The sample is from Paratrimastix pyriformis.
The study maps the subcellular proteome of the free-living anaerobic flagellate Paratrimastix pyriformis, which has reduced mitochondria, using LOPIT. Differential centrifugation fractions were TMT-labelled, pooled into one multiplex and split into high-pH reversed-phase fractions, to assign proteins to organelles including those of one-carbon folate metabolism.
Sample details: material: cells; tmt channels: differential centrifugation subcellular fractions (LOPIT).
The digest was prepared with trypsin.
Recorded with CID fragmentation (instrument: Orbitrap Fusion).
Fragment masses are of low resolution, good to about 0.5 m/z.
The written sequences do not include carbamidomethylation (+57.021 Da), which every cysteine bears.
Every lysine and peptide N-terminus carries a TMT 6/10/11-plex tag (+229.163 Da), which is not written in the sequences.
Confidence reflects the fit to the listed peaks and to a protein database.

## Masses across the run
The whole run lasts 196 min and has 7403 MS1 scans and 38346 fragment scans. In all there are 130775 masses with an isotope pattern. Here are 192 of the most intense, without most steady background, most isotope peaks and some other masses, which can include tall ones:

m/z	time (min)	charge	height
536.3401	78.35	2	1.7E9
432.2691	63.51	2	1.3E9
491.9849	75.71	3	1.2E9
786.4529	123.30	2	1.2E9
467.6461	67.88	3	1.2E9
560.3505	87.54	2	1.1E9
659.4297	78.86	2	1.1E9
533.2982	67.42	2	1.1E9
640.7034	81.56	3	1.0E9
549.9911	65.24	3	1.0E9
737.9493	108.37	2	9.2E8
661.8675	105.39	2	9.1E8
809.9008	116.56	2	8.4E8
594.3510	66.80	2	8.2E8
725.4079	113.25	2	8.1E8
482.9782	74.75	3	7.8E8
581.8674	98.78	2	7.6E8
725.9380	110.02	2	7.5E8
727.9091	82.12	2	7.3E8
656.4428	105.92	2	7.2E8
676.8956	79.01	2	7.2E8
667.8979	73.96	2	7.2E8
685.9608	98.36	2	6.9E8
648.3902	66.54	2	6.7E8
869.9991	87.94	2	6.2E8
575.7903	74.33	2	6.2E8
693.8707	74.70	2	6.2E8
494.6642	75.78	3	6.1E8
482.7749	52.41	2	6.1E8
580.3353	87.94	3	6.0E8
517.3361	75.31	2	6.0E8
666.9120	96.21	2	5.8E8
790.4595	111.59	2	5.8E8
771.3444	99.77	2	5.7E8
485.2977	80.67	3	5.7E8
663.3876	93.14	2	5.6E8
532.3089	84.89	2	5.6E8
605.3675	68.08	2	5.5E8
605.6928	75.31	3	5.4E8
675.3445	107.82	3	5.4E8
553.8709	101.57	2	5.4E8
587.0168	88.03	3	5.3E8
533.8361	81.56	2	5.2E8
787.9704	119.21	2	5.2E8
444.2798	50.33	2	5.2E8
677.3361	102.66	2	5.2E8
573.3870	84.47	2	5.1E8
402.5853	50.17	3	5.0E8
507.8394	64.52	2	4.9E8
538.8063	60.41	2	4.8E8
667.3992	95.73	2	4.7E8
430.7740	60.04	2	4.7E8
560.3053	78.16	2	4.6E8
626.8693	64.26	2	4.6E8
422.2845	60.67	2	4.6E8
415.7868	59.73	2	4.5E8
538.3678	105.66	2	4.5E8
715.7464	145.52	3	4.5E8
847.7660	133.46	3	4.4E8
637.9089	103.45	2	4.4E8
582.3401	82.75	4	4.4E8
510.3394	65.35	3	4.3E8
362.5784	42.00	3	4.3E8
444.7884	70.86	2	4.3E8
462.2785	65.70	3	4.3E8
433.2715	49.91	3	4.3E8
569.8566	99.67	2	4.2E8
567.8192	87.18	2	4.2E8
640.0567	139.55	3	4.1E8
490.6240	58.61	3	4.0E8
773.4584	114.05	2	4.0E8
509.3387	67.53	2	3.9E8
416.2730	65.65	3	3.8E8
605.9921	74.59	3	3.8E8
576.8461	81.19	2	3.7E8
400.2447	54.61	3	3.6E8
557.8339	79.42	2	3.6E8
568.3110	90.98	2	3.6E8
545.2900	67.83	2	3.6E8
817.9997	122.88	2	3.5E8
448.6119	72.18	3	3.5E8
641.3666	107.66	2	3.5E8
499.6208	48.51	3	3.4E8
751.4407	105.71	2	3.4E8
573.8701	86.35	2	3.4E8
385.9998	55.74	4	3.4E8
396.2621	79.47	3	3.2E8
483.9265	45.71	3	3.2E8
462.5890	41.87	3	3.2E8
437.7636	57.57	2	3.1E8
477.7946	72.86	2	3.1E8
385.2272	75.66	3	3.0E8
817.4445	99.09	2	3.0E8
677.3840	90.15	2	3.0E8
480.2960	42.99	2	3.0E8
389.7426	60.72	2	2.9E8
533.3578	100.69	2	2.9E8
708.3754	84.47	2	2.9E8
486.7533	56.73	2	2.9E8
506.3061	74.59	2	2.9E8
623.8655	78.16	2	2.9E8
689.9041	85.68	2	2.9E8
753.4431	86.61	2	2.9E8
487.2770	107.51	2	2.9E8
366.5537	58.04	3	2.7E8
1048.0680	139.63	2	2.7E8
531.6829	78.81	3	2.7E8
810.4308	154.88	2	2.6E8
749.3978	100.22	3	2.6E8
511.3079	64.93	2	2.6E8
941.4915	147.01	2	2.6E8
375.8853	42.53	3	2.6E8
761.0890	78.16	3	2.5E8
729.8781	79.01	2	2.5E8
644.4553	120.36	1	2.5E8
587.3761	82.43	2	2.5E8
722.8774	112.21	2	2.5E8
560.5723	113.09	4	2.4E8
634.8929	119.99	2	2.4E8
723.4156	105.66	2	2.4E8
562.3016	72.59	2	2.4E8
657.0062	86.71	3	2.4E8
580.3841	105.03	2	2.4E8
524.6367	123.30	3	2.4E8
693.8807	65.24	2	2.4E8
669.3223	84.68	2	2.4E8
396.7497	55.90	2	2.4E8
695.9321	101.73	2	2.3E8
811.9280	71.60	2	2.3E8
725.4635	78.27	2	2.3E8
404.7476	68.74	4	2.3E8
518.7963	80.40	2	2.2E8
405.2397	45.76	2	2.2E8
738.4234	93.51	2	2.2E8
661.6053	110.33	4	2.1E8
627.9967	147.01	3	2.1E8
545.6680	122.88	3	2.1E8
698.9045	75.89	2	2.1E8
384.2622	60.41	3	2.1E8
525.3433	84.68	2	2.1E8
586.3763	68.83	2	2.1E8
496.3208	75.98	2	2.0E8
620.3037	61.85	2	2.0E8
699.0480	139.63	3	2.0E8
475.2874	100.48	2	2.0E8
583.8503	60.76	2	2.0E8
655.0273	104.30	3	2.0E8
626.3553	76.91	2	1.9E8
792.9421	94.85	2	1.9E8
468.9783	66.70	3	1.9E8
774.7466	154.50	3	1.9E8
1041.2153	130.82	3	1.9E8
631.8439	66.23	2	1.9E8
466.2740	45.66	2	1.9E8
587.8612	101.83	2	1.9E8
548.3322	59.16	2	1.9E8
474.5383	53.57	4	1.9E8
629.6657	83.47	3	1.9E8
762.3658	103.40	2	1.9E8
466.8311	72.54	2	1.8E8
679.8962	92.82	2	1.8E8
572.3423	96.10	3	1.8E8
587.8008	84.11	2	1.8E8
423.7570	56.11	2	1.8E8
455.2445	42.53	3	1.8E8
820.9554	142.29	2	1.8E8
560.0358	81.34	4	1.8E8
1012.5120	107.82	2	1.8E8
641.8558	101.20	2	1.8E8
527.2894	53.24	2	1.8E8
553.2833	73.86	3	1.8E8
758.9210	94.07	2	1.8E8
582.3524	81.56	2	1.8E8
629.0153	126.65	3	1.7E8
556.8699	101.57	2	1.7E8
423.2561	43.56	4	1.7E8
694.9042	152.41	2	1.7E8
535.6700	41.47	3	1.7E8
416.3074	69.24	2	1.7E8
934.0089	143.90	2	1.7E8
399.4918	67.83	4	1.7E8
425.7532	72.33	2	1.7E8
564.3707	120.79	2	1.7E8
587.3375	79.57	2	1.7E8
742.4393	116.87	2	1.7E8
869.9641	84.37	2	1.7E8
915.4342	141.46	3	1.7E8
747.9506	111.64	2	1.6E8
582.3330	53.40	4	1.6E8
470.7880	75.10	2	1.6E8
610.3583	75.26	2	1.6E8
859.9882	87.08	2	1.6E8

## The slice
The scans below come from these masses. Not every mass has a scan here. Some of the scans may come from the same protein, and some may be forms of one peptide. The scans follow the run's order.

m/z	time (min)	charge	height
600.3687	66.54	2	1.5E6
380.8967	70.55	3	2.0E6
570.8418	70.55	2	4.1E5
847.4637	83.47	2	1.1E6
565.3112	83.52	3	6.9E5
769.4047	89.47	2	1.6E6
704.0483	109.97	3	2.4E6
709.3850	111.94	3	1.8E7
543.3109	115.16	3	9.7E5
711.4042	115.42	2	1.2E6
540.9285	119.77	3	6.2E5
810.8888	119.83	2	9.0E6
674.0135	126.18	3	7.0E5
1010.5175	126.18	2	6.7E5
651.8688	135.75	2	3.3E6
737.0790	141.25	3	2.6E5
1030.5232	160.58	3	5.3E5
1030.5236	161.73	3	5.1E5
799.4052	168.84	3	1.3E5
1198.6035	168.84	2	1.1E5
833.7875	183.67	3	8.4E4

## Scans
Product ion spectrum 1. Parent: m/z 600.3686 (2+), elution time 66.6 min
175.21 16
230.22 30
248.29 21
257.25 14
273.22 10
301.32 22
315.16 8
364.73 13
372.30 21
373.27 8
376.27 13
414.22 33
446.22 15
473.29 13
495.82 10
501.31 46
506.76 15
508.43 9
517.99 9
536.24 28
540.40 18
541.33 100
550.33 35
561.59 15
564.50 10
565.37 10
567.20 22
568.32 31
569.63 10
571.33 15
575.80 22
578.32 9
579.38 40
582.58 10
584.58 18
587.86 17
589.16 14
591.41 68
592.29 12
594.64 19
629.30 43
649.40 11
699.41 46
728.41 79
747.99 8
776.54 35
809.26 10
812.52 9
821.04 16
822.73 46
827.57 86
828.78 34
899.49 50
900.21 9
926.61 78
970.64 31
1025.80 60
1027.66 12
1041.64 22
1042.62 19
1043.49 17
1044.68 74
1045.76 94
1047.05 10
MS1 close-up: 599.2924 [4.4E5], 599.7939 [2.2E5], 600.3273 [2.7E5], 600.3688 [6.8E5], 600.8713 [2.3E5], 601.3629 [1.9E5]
Proposed peptide: AAEQVVVVR
Conf.: confident, 99%
Peak assignments: 175.21 -> y1, 257.25 -> y2-NH3, 273.22 -> a1, 301.32 -> b1, 315.16 -> b4^2, 372.30 -> b2, 473.29 -> a3, 501.31 -> b3, 571.33 -> y5, 591.41 -> parent-H2O^2, 629.30 -> b4, 699.41 -> y6, 728.41 -> b5, 827.57 -> b6, 899.49 -> y8, 926.61 -> b7, 1025.80 -> b8

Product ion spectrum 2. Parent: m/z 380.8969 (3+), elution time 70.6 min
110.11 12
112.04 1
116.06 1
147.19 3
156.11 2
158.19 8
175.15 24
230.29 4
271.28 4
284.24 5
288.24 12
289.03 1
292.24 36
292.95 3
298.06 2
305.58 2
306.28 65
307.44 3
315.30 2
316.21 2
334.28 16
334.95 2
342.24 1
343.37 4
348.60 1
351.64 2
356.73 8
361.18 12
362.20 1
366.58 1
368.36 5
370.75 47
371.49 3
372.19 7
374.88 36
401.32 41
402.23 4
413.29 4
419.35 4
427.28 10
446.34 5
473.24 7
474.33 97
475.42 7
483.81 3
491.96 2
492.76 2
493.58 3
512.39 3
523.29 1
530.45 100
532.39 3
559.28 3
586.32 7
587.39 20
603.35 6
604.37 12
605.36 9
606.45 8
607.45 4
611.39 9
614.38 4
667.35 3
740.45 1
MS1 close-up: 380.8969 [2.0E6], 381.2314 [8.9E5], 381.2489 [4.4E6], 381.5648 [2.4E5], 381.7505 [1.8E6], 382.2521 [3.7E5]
Proposed peptide: MIHEILR
Conf.: confident, 99%
Peak assignments: 110.11 -> H immonium, 175.15 -> y1, 288.24 -> y2, 306.28 -> b3^2, 334.28 -> y5^2, 361.18 -> b1, 362.20 -> b1 13C, 370.75 -> b4^2, 374.88 -> parent-H2O^3, 401.32 -> y3, 402.23 -> y3 13C, 427.28 -> b5^2, 446.34 -> a2, 474.33 -> b2, 475.42 -> b2 13C, 483.81 -> b6^2, 512.39 -> y4-H2O, 530.45 -> y4, 611.39 -> b3, 667.35 -> y5, 740.45 -> b4

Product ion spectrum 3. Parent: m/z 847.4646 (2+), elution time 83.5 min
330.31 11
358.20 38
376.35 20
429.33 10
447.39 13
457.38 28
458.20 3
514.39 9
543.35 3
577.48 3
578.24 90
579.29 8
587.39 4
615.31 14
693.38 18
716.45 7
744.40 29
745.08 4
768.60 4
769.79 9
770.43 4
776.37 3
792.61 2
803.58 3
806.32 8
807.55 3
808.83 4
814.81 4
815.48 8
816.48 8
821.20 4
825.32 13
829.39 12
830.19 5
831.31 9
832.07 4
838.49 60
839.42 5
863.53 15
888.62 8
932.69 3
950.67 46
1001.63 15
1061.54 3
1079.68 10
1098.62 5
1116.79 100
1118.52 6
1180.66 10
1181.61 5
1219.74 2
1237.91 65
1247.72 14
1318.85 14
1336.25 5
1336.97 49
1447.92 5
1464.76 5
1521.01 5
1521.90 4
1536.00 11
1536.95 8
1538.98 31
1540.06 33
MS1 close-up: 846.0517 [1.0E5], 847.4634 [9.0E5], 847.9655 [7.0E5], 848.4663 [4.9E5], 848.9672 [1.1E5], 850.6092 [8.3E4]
Proposed peptide: QVGTESGLDMAK
Conf.: confident, 99%
Peak assignments: 330.31 -> a1, 358.20 -> b1, 376.35 -> y1, 429.33 -> a2 or y2-H2O, 447.39 -> y2, 457.38 -> b2, 458.20 -> b2 13C, 514.39 -> b3, 578.24 -> y3, 579.29 -> y3 13C, 587.39 -> a4, 615.31 -> b4, 693.38 -> y4, 716.45 -> a5, 744.40 -> b5, 803.58 -> a6, 831.31 -> b6, 838.49 -> parent-H2O^2, 863.53 -> y6, 888.62 -> b7, 932.69 -> y7-H2O, 950.67 -> y7, 1001.63 -> b8, 1061.54 -> y8-H2O, 1079.68 -> y8, 1098.62 -> b9-H2O, 1116.79 -> b9, 1180.66 -> y9, 1181.61 -> y9 13C, 1237.91 -> y10, 1247.72 -> b10, 1318.85 -> b11 or y11-H2O, 1336.97 -> y11

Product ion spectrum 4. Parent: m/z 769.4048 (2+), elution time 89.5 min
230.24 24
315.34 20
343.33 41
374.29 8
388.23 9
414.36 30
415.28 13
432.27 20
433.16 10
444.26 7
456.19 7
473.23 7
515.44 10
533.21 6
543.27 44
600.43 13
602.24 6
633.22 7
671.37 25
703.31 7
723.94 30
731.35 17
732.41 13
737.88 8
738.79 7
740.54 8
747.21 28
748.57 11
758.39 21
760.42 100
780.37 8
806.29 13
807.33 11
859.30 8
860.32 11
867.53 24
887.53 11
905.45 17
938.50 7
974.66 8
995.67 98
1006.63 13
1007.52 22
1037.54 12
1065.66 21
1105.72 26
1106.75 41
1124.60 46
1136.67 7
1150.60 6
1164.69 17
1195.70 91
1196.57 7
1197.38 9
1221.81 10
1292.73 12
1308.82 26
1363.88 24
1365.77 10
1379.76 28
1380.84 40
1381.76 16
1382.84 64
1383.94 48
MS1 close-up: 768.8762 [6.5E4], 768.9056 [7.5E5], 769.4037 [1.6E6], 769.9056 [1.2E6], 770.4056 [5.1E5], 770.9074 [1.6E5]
Proposed peptide: LAEGASFCVGAAR
Conf.: confident, 99%
Peak assignments: 315.34 -> a1, 343.33 -> b1, 374.29 -> y4, 414.36 -> b2, 456.19 -> y5-NH3, 473.23 -> y5, 515.44 -> a3, 543.27 -> b3, 600.43 -> b4, 633.22 -> y6, 671.37 -> b5, 740.54 -> b6-H2O, 758.39 -> b6, 760.42 -> parent-H2O^2, 780.37 -> y7, 867.53 -> y8, 887.53 -> b7-H2O, 905.45 -> b7, 938.50 -> y9, 995.67 -> y10, 1065.66 -> b8, 1124.60 -> y11, 1136.67 -> a9, 1164.69 -> b9, 1195.70 -> y12, 1196.57 -> y12 13C, 1221.81 -> b10, 1292.73 -> b11, 1363.88 -> b12

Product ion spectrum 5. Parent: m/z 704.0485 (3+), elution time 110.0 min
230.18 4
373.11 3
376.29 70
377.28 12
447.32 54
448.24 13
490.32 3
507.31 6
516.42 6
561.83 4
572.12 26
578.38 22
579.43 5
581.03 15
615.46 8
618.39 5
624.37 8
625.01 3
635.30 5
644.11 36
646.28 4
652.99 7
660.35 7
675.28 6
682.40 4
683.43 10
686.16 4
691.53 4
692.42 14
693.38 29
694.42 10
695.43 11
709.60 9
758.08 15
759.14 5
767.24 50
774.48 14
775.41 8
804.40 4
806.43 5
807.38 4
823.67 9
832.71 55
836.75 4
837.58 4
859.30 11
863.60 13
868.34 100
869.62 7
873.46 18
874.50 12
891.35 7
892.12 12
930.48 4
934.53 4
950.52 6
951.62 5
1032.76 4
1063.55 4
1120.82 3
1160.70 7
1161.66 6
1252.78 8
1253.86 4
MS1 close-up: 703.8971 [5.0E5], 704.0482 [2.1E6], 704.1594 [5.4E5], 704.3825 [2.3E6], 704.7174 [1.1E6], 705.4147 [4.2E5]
Against scan 3, the neutral mass is about 416.21 Da heavier. The peaks in common include scan 3's y1, y2, y3, y4 and y7. Moved by the same mass: that scan's b1 to 774.48 (b5 here), b2 to 873.46 (b6 here), b3 to 930.48 (b7 here), b5 to 1160.70 (b9 here).
Proposed peptide: VGM[Oxidation]LQVGTESGLDMAK
Conf.: confident, 99%
Peak assignments: 376.29 -> y1, 377.28 -> y1 13C, 447.32 -> y2, 448.24 -> y2 13C, 507.31 -> b8-H2O^2, 516.42 -> b8^2, 572.12 -> b9-H2O^2, 578.38 -> y3, 579.43 -> y3 13C, 581.03 -> b9^2, 615.46 -> b10-H2O^2, 618.39 -> a4, 624.37 -> b10^2, 644.11 -> b11-H2O^2, 646.28 -> b4, 652.99 -> b11^2, 693.38 -> y4, 694.42 -> y4 13C, 709.60 -> b12^2, 758.08 -> b13-H2O^2, 767.24 -> b13^2, 774.48 -> b5, 775.41 -> b5 13C, 806.43 -> y5, 823.67 -> b14-H2O^2, 832.71 -> b14^2, 868.34 -> b15^2, 873.46 -> b6, 874.50 -> b6 13C, 930.48 -> b7, 950.52 -> y7, 951.62 -> y7 13C, 1160.70 -> b9, 1161.66 -> b9 13C

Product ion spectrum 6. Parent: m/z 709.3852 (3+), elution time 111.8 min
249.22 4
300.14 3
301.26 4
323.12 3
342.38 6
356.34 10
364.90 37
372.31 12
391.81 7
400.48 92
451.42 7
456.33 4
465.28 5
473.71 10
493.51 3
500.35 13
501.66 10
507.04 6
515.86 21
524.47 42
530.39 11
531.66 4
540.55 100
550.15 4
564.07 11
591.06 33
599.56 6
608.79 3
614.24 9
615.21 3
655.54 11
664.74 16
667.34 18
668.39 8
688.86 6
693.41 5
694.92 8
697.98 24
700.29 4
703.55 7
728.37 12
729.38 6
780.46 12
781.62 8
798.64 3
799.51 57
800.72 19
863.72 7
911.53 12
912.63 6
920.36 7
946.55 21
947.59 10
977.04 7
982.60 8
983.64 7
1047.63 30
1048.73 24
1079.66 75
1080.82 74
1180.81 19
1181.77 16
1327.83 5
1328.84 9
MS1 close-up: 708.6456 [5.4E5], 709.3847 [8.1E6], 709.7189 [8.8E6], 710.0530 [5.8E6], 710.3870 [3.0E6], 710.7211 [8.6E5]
Compared with scan 2, the neutral mass is about 985.46 Da heavier. Shared peaks include scan 2's y4 and y5. Moved by the same mass, divided by the ion's charge: scan 2's b4^2 to 863.72 (b14^2 here).
Proposed peptide: AAQNNAFTPAMIHEILR
Conf.: confident, 99%
Peak assignments: 301.26 -> b1, 364.90 -> b5^2, 372.31 -> b2, 400.48 -> b6^2, 456.33 -> y7^2, 500.35 -> b3, 524.47 -> b8^2, 530.39 -> y4, 540.55 -> y9^2, 564.07 -> b9-H2O^2, 591.06 -> y10^2, 599.56 -> b10-H2O^2, 655.54 -> y11-H2O^2, 664.74 -> y11^2 or b11-H2O^2, 667.34 -> y5, 668.39 -> y5 13C, 703.55 -> parent-H2O^3, 728.37 -> b5, 729.38 -> b5 13C, 780.46 -> y6, 781.62 -> y6 13C, 799.51 -> b6, 863.72 -> b14^2, 911.53 -> y7, 912.63 -> y7 13C, 946.55 -> b7, 947.59 -> b7 13C, 982.60 -> y8, 1047.63 -> b8, 1048.73 -> b8 13C, 1079.66 -> y9, 1180.81 -> y10, 1181.77 -> y10 13C, 1327.83 -> y11

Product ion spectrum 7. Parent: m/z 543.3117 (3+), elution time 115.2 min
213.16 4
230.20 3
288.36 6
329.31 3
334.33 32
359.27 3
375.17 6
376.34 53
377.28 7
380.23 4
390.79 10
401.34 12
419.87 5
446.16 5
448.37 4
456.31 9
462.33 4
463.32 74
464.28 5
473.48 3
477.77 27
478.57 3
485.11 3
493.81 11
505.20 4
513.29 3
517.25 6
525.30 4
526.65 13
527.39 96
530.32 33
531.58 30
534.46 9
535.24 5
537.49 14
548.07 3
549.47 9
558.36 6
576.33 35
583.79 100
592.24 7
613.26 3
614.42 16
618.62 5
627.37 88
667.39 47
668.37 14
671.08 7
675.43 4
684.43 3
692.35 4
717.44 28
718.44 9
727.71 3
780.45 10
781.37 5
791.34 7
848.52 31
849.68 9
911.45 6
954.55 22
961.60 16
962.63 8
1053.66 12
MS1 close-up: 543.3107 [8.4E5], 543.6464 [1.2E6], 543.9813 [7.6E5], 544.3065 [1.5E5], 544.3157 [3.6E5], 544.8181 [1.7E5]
Relative to scan 2, the neutral mass is about 487.24 Da heavier. Shared peaks include scan 2's y2, y3, y4, y5 and y5^2. Moved by the same mass, divided by the ion's charge: that scan's b1 to 848.52 (b6 here), b2 to 961.60 (b7 here), b4^2 to 614.42 (b9^2 here), b5^2 to 671.08 (b10^2 here).
Proposed peptide: AFTPAMIHEILR
Conf.: confident, 99%
Peak assignments: 288.36 -> y2, 334.33 -> y5^2, 390.79 -> y6^2, 401.34 -> y3, 448.37 -> b2, 456.31 -> y7^2, 513.29 -> y4-NH3, 530.32 -> y4, 537.49 -> parent-H2O^3, 549.47 -> b3, 614.42 -> b9^2, 667.39 -> y5, 668.37 -> y5 13C, 671.08 -> b10^2, 717.44 -> b5, 718.44 -> b5 13C, 780.45 -> y6, 781.37 -> y6 13C, 848.52 -> b6, 849.68 -> b6 13C, 911.45 -> y7, 961.60 -> b7, 962.63 -> b7 13C

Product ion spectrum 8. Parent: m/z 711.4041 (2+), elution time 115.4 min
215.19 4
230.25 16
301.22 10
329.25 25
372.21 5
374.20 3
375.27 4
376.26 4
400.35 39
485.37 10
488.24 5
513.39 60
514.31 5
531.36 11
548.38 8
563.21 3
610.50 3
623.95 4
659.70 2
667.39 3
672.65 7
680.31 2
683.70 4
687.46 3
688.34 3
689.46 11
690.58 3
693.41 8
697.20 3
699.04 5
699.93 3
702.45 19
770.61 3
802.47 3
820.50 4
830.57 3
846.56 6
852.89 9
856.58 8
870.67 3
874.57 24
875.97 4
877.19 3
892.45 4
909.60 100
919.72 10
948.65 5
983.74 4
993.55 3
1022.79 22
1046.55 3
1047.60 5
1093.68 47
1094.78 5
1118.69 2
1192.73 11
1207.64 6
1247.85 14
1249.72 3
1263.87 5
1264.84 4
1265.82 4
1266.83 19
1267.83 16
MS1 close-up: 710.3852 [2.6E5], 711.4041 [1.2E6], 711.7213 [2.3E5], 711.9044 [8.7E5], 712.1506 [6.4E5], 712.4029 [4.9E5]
Proposed peptide: VALPTYPFQ[Deamidated]R
Conf.: confident, 99%
Peak assignments: 301.22 -> a1, 329.25 -> b1, 400.35 -> b2, 485.37 -> a3, 513.39 -> b3, 514.31 -> b3 13C, 531.36 -> y4-NH3, 548.38 -> y4, 610.50 -> b4, 702.45 -> parent-H2O^2, 856.58 -> b6-H2O, 874.57 -> b6, 892.45 -> y7-NH3, 909.60 -> y7, 1022.79 -> y8, 1093.68 -> y9, 1094.78 -> y9 13C, 1118.69 -> b8, 1247.85 -> b9

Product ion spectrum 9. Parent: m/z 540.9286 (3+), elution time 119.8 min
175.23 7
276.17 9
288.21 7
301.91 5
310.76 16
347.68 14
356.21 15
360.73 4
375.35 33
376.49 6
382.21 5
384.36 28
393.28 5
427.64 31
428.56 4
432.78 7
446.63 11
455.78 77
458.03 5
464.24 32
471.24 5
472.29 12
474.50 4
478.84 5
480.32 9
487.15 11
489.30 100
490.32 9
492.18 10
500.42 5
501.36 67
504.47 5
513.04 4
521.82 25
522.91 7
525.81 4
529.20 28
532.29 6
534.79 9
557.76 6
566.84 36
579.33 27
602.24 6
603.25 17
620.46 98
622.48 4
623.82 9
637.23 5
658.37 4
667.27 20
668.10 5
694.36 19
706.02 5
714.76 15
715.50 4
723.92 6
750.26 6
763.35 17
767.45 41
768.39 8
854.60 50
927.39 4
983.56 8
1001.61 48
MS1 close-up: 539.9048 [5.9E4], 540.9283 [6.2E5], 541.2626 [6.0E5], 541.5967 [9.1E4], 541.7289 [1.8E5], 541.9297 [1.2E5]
Proposed peptide: YSVDCFMNSLR
Conf.: confident, 99%
Peak assignments: 175.23 -> y1, 288.21 -> y2, 310.76 -> y5^2, 375.35 -> y3, 376.49 -> y3 13C, 384.36 -> y6^2, 393.28 -> b1, 427.64 -> b5^2, 464.24 -> y7^2, 472.29 -> y4-NH3, 480.32 -> b2, 489.30 -> y4, 490.32 -> y4 13C, 501.36 -> b6^2, 521.82 -> y8^2, 566.84 -> b7^2, 579.33 -> b3, 620.46 -> y5, 623.82 -> b8^2, 658.37 -> b9-H2O^2, 667.27 -> b9^2, 694.36 -> b4, 723.92 -> b10^2, 767.45 -> y6, 768.39 -> y6 13C, 854.60 -> b5, 927.39 -> y7, 983.56 -> b6-H2O, 1001.61 -> b6

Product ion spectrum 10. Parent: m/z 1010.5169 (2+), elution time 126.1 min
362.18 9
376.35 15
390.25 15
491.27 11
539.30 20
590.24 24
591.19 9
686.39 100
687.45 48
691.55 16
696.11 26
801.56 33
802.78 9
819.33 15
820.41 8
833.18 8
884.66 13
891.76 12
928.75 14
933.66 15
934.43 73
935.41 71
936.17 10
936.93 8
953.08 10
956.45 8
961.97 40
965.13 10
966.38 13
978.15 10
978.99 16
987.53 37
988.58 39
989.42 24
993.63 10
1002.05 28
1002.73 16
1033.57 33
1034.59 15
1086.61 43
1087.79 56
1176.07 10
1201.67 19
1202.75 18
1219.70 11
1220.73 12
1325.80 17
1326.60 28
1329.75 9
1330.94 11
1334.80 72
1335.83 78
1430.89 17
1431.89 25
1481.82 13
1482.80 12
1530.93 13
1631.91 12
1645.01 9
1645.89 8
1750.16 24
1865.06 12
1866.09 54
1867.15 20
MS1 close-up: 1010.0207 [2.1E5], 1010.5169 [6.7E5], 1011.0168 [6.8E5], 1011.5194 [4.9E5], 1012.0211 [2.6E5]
Proposed peptide: CTVTQDVWDFYK
Conf.: confident, 99%
Peak assignments: 362.18 -> a1, 376.35 -> y1, 390.25 -> b1, 491.27 -> b2, 539.30 -> y2, 590.24 -> b3, 591.19 -> b3 13C, 686.39 -> y3, 687.45 -> y3 13C, 801.56 -> y4, 819.33 -> b5, 820.41 -> b5 13C, 934.43 -> b6, 987.53 -> y5, 1033.57 -> b7, 1034.59 -> b7 13C, 1086.61 -> y6, 1201.67 -> y7, 1202.75 -> y7 13C, 1219.70 -> b8, 1329.75 -> y8, 1334.80 -> b9, 1481.82 -> b10, 1482.80 -> b10 13C

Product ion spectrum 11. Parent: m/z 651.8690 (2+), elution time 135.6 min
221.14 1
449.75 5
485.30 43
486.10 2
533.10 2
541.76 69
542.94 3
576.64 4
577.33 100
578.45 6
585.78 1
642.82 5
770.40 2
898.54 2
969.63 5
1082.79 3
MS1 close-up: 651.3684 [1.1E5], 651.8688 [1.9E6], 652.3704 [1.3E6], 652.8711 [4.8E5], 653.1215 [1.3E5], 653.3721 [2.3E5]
Proposed peptide: IIDAQQALAM
Conf.: probable, 90%
Peak assignments: 221.14 -> y2, 642.82 -> parent-H2O^2, 770.40 -> b5, 898.54 -> b6, 969.63 -> b7, 1082.79 -> b8

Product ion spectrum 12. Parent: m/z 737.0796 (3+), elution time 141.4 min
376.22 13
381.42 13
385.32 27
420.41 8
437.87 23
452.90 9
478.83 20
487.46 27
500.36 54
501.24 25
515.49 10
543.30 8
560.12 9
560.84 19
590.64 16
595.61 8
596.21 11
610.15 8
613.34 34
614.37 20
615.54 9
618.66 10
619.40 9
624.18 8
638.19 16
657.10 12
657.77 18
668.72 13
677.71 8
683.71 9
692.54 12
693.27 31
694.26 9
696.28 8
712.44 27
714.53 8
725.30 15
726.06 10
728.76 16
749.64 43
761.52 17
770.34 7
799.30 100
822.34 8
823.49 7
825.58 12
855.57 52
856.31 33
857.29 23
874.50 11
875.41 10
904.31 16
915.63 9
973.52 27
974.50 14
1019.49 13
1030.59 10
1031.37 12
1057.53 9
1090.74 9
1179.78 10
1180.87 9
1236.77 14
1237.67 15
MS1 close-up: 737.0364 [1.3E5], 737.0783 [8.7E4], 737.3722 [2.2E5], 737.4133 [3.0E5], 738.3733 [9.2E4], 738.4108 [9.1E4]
Proposed peptide: GGGAAAM[Oxidation]LVGPDAALVIDPLR
Conf.: confident, 99%
Peak assignments: 385.32 -> y3, 500.36 -> y4, 543.30 -> b5, 590.64 -> y11^2, 610.15 -> y12-H2O^2, 613.34 -> y5, 668.72 -> y13^2, 693.27 -> b14^2, 712.44 -> y6, 749.64 -> b15^2, 761.52 -> b7, 799.30 -> b16^2, 825.58 -> y7, 855.57 -> b17^2, 874.50 -> b8, 973.52 -> b9, 974.50 -> b9 13C, 1030.59 -> b10, 1179.78 -> y11, 1180.87 -> y11 13C, 1236.77 -> y12

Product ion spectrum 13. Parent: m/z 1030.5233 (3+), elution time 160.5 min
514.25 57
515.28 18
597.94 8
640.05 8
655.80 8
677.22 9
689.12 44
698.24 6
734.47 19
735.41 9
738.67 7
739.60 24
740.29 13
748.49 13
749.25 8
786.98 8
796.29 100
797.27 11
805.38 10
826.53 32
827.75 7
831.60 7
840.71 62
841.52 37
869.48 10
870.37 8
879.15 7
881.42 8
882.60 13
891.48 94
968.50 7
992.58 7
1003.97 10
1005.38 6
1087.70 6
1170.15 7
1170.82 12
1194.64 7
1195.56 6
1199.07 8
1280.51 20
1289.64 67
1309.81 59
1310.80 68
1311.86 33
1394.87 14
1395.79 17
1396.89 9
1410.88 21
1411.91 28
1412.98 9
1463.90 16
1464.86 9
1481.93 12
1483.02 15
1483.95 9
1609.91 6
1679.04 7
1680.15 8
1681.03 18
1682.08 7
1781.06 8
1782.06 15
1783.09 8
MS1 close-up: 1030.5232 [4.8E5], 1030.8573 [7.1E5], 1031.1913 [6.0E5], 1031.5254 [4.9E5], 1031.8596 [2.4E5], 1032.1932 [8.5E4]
Proposed peptide: GGGMM[Oxidation]FPSLATVTLATPETTFGYPEIR
Conf.: possible, 45%
Other contenders: GGGM[Oxidation]MFPSLATVTLATPETTFGYPEIR [possible, 40%]
The fragments leave the site open.
Peak assignments for the first candidate: 514.25 -> y4, 515.28 -> y4 13C, 655.80 -> y11^2, 734.47 -> y6, 735.41 -> y6 13C, 739.60 -> b13-H2O^2, 748.49 -> b13^2, 796.29 -> b14-H2O^2, 805.38 -> b14^2, 826.53 -> b6, 831.60 -> b15-H2O^2, 840.71 -> b15^2, 992.58 -> b8-H2O, 1003.97 -> b18^2, 1309.81 -> y11, 1394.87 -> b12, 1410.88 -> y12, 1463.90 -> y13-H2O, 1464.86 -> y13-H2O 13C, 1481.93 -> y13, 1679.04 -> y15-NH3, 1781.06 -> b16

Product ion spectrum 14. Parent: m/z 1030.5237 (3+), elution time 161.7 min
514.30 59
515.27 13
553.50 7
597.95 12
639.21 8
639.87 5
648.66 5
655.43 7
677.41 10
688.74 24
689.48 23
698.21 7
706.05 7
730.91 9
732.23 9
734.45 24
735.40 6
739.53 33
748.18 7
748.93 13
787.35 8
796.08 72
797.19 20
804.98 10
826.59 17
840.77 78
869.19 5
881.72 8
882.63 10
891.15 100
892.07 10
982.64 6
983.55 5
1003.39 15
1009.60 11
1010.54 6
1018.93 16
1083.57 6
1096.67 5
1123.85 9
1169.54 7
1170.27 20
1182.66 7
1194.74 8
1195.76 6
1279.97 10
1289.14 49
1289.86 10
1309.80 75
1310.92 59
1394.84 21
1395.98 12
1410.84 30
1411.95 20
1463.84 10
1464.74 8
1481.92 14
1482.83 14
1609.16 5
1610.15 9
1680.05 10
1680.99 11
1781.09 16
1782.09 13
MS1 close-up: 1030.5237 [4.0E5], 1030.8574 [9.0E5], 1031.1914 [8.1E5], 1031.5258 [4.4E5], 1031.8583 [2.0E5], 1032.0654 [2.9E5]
Proposed peptide: GGGMM[Oxidation]FPSLATVTLATPETTFGYPEIR
Conf.: possible, 55%
Other contenders: GGGM[Oxidation]MFPSLATVTLATPETTFGYPEIR [possible, 45%]
The fragments leave the site open.
Peak assignments for the first candidate: 514.30 -> y4, 515.27 -> y4 13C, 597.95 -> b10^2 or y10-H2O^2, 648.66 -> b11^2, 655.43 -> y11^2, 677.41 -> y5, 706.05 -> y12^2, 734.45 -> y6, 735.40 -> y6 13C, 739.53 -> b13-H2O^2, 796.08 -> b14-H2O^2, 804.98 -> b14^2, 826.59 -> b6, 840.77 -> b15^2, 881.72 -> y7, 891.15 -> b16^2, 982.64 -> y8, 983.55 -> y8 13C, 1083.57 -> y9, 1123.85 -> y21-H2O^2 or b9, 1194.74 -> b10, 1279.97 -> y23^2 or b23-H2O^2, 1309.80 -> y11, 1310.92 -> y11 13C, 1394.84 -> b12, 1395.98 -> b12 13C, 1410.84 -> y12, 1411.95 -> y12 13C, 1463.84 -> y13-H2O, 1464.74 -> y13-H2O 13C, 1481.92 -> y13, 1482.83 -> y13 13C, 1609.16 -> b14, 1680.05 -> b15, 1680.99 -> b15 13C, 1781.09 -> b16, 1782.09 -> b16 13C

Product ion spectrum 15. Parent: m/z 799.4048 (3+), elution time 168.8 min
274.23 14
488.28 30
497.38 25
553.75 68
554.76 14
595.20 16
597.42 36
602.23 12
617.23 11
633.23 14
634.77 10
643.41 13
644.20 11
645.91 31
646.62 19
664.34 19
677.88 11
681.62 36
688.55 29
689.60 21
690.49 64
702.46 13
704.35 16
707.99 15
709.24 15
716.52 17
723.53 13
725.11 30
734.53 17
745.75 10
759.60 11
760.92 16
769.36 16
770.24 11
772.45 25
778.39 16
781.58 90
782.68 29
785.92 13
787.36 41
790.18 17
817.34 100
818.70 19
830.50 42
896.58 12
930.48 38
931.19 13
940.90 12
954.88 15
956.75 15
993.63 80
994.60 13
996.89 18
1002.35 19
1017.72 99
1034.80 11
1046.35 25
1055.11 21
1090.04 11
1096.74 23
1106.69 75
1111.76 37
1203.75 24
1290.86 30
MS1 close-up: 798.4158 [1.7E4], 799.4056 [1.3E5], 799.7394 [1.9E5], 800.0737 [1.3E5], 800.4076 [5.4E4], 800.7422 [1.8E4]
Proposed peptide: LWDWYLSN[Deamidated]ASIEAEEALR
Conf.: probable, 95%
Peak assignments: 488.28 -> y4, 617.23 -> y5, 645.91 -> y12^2, 681.62 -> b9-H2O^2, 688.55 -> y6, 690.49 -> b9^2, 702.46 -> y13^2, 725.11 -> b10-H2O^2, 781.58 -> b11-H2O^2, 817.34 -> y7, 830.50 -> b4, 930.48 -> y8, 993.63 -> b5, 994.60 -> b5 13C, 1017.72 -> y9, 1055.11 -> b16^2, 1106.69 -> b6, 1111.76 -> b17^2, 1203.75 -> y11, 1290.86 -> y12 or b8-H2O

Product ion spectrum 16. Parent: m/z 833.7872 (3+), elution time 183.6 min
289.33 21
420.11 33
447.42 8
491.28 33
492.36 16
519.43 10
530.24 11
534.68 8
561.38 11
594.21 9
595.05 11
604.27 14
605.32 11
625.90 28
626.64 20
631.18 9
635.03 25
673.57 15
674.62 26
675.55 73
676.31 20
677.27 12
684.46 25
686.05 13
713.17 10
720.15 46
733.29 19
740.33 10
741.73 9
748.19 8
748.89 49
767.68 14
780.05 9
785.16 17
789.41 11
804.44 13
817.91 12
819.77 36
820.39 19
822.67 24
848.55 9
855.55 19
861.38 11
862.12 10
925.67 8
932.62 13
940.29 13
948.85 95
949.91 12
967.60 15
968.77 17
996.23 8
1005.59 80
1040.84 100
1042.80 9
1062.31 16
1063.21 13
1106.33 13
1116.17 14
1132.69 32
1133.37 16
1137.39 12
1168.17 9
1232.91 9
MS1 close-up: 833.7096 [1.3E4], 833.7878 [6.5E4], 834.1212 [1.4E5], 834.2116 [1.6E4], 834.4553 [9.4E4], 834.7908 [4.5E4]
Proposed peptide: LGLVQQVAETVAEAQELAMNR
Conf.: probable, 90%
Peak assignments: 289.33 -> y2, 420.11 -> y3, 491.28 -> y4, 604.27 -> y5, 625.90 -> b10-H2O^2, 635.03 -> b10^2, 675.55 -> b11-H2O^2, 684.46 -> b11^2, 720.15 -> b12^2, 733.29 -> y6, 740.33 -> b5, 819.77 -> b14^2, 861.38 -> y7, 932.62 -> y8, 948.85 -> b16^2, 967.60 -> b7, 996.23 -> b17-H2O^2, 1040.84 -> b18^2, 1106.33 -> b19^2, 1132.69 -> y10

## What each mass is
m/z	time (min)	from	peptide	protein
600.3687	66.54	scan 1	AAEQVVVVR	Narbonolide/10-deoxymethynolide synthase PikA1 (A0ABQ8U9J5)
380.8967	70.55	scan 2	MIHEILR	Narbonolide/10-deoxymethynolide synthase PikA1 (A0ABQ8U9J5)
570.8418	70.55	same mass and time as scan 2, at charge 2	MIHEILR	Narbonolide/10-deoxymethynolide synthase PikA1 (A0ABQ8U9J5)
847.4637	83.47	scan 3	QVGTESGLDMAK	Narbonolide/10-deoxymethynolide synthase PikA1 (A0ABQ8U9J5)
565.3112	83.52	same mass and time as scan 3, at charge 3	QVGTESGLDMAK	Narbonolide/10-deoxymethynolide synthase PikA1 (A0ABQ8U9J5)
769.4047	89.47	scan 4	LAEGASFCVGAAR	Narbonolide/10-deoxymethynolide synthase PikA1 (A0ABQ8U9J5)
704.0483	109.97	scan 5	VGM[Oxidation]LQVGTESGLDMAK	Narbonolide/10-deoxymethynolide synthase PikA1 (A0ABQ8U9J5)
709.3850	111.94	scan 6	AAQNNAFTPAMIHEILR	Narbonolide/10-deoxymethynolide synthase PikA1 (A0ABQ8U9J5)
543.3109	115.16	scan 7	AFTPAMIHEILR	Narbonolide/10-deoxymethynolide synthase PikA1 (A0ABQ8U9J5)
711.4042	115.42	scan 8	VALPTYPFQ[Deamidated]R	Narbonolide/10-deoxymethynolide synthase PikA1 (A0ABQ8U9J5)
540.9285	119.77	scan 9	YSVDCFMNSLR	Narbonolide/10-deoxymethynolide synthase PikA1 (A0ABQ8U9J5)
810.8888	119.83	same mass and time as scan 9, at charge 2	YSVDCFMNSLR	Narbonolide/10-deoxymethynolide synthase PikA1 (A0ABQ8U9J5)
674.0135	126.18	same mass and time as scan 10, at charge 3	CTVTQDVWDFYK	Narbonolide/10-deoxymethynolide synthase PikA1 (A0ABQ8U9J5)
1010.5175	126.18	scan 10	CTVTQDVWDFYK	Narbonolide/10-deoxymethynolide synthase PikA1 (A0ABQ8U9J5)
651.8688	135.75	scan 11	IIDAQQALAM	Narbonolide/10-deoxymethynolide synthase PikA1 (A0ABQ8U9J5)
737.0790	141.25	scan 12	GGGAAAM[Oxidation]LVGPDAALVIDPLR	Narbonolide/10-deoxymethynolide synthase PikA1 (A0ABQ8U9J5)
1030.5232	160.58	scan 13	GGGMM[Oxidation]FPSLATVTLATPETTFGYPEIR (site uncertain)	Narbonolide/10-deoxymethynolide synthase PikA1 (A0ABQ8U9J5)
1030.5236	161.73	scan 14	GGGMM[Oxidation]FPSLATVTLATPETTFGYPEIR (site uncertain)	Narbonolide/10-deoxymethynolide synthase PikA1 (A0ABQ8U9J5)
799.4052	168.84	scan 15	LWDWYLSN[Deamidated]ASIEAEEALR	Narbonolide/10-deoxymethynolide synthase PikA1 (A0ABQ8U9J5)
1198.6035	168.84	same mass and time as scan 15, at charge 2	LWDWYLSN[Deamidated]ASIEAEEALR	Narbonolide/10-deoxymethynolide synthase PikA1 (A0ABQ8U9J5)
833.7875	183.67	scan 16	LGLVQQVAETVAEAQELAMNR	Narbonolide/10-deoxymethynolide synthase PikA1 (A0ABQ8U9J5)

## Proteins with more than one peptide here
- Scans 1, 2, 3, 4, 5, 6, 7, 8, 9, 10, 11, 12, 13, 14, 15 and 16: 15 peptides of Narbonolide/10-deoxymethynolide synthase PikA1 (PAPYR_8948, A0ABQ8U9J5). These scans cover residues 6090-6099, 6125-6133, 6182-6198, 6263-6289, 6319-6328, 6449-6461, 6555-6593, 6773-6788, 6858-6890 and 6906-6916 of its 17079 residues.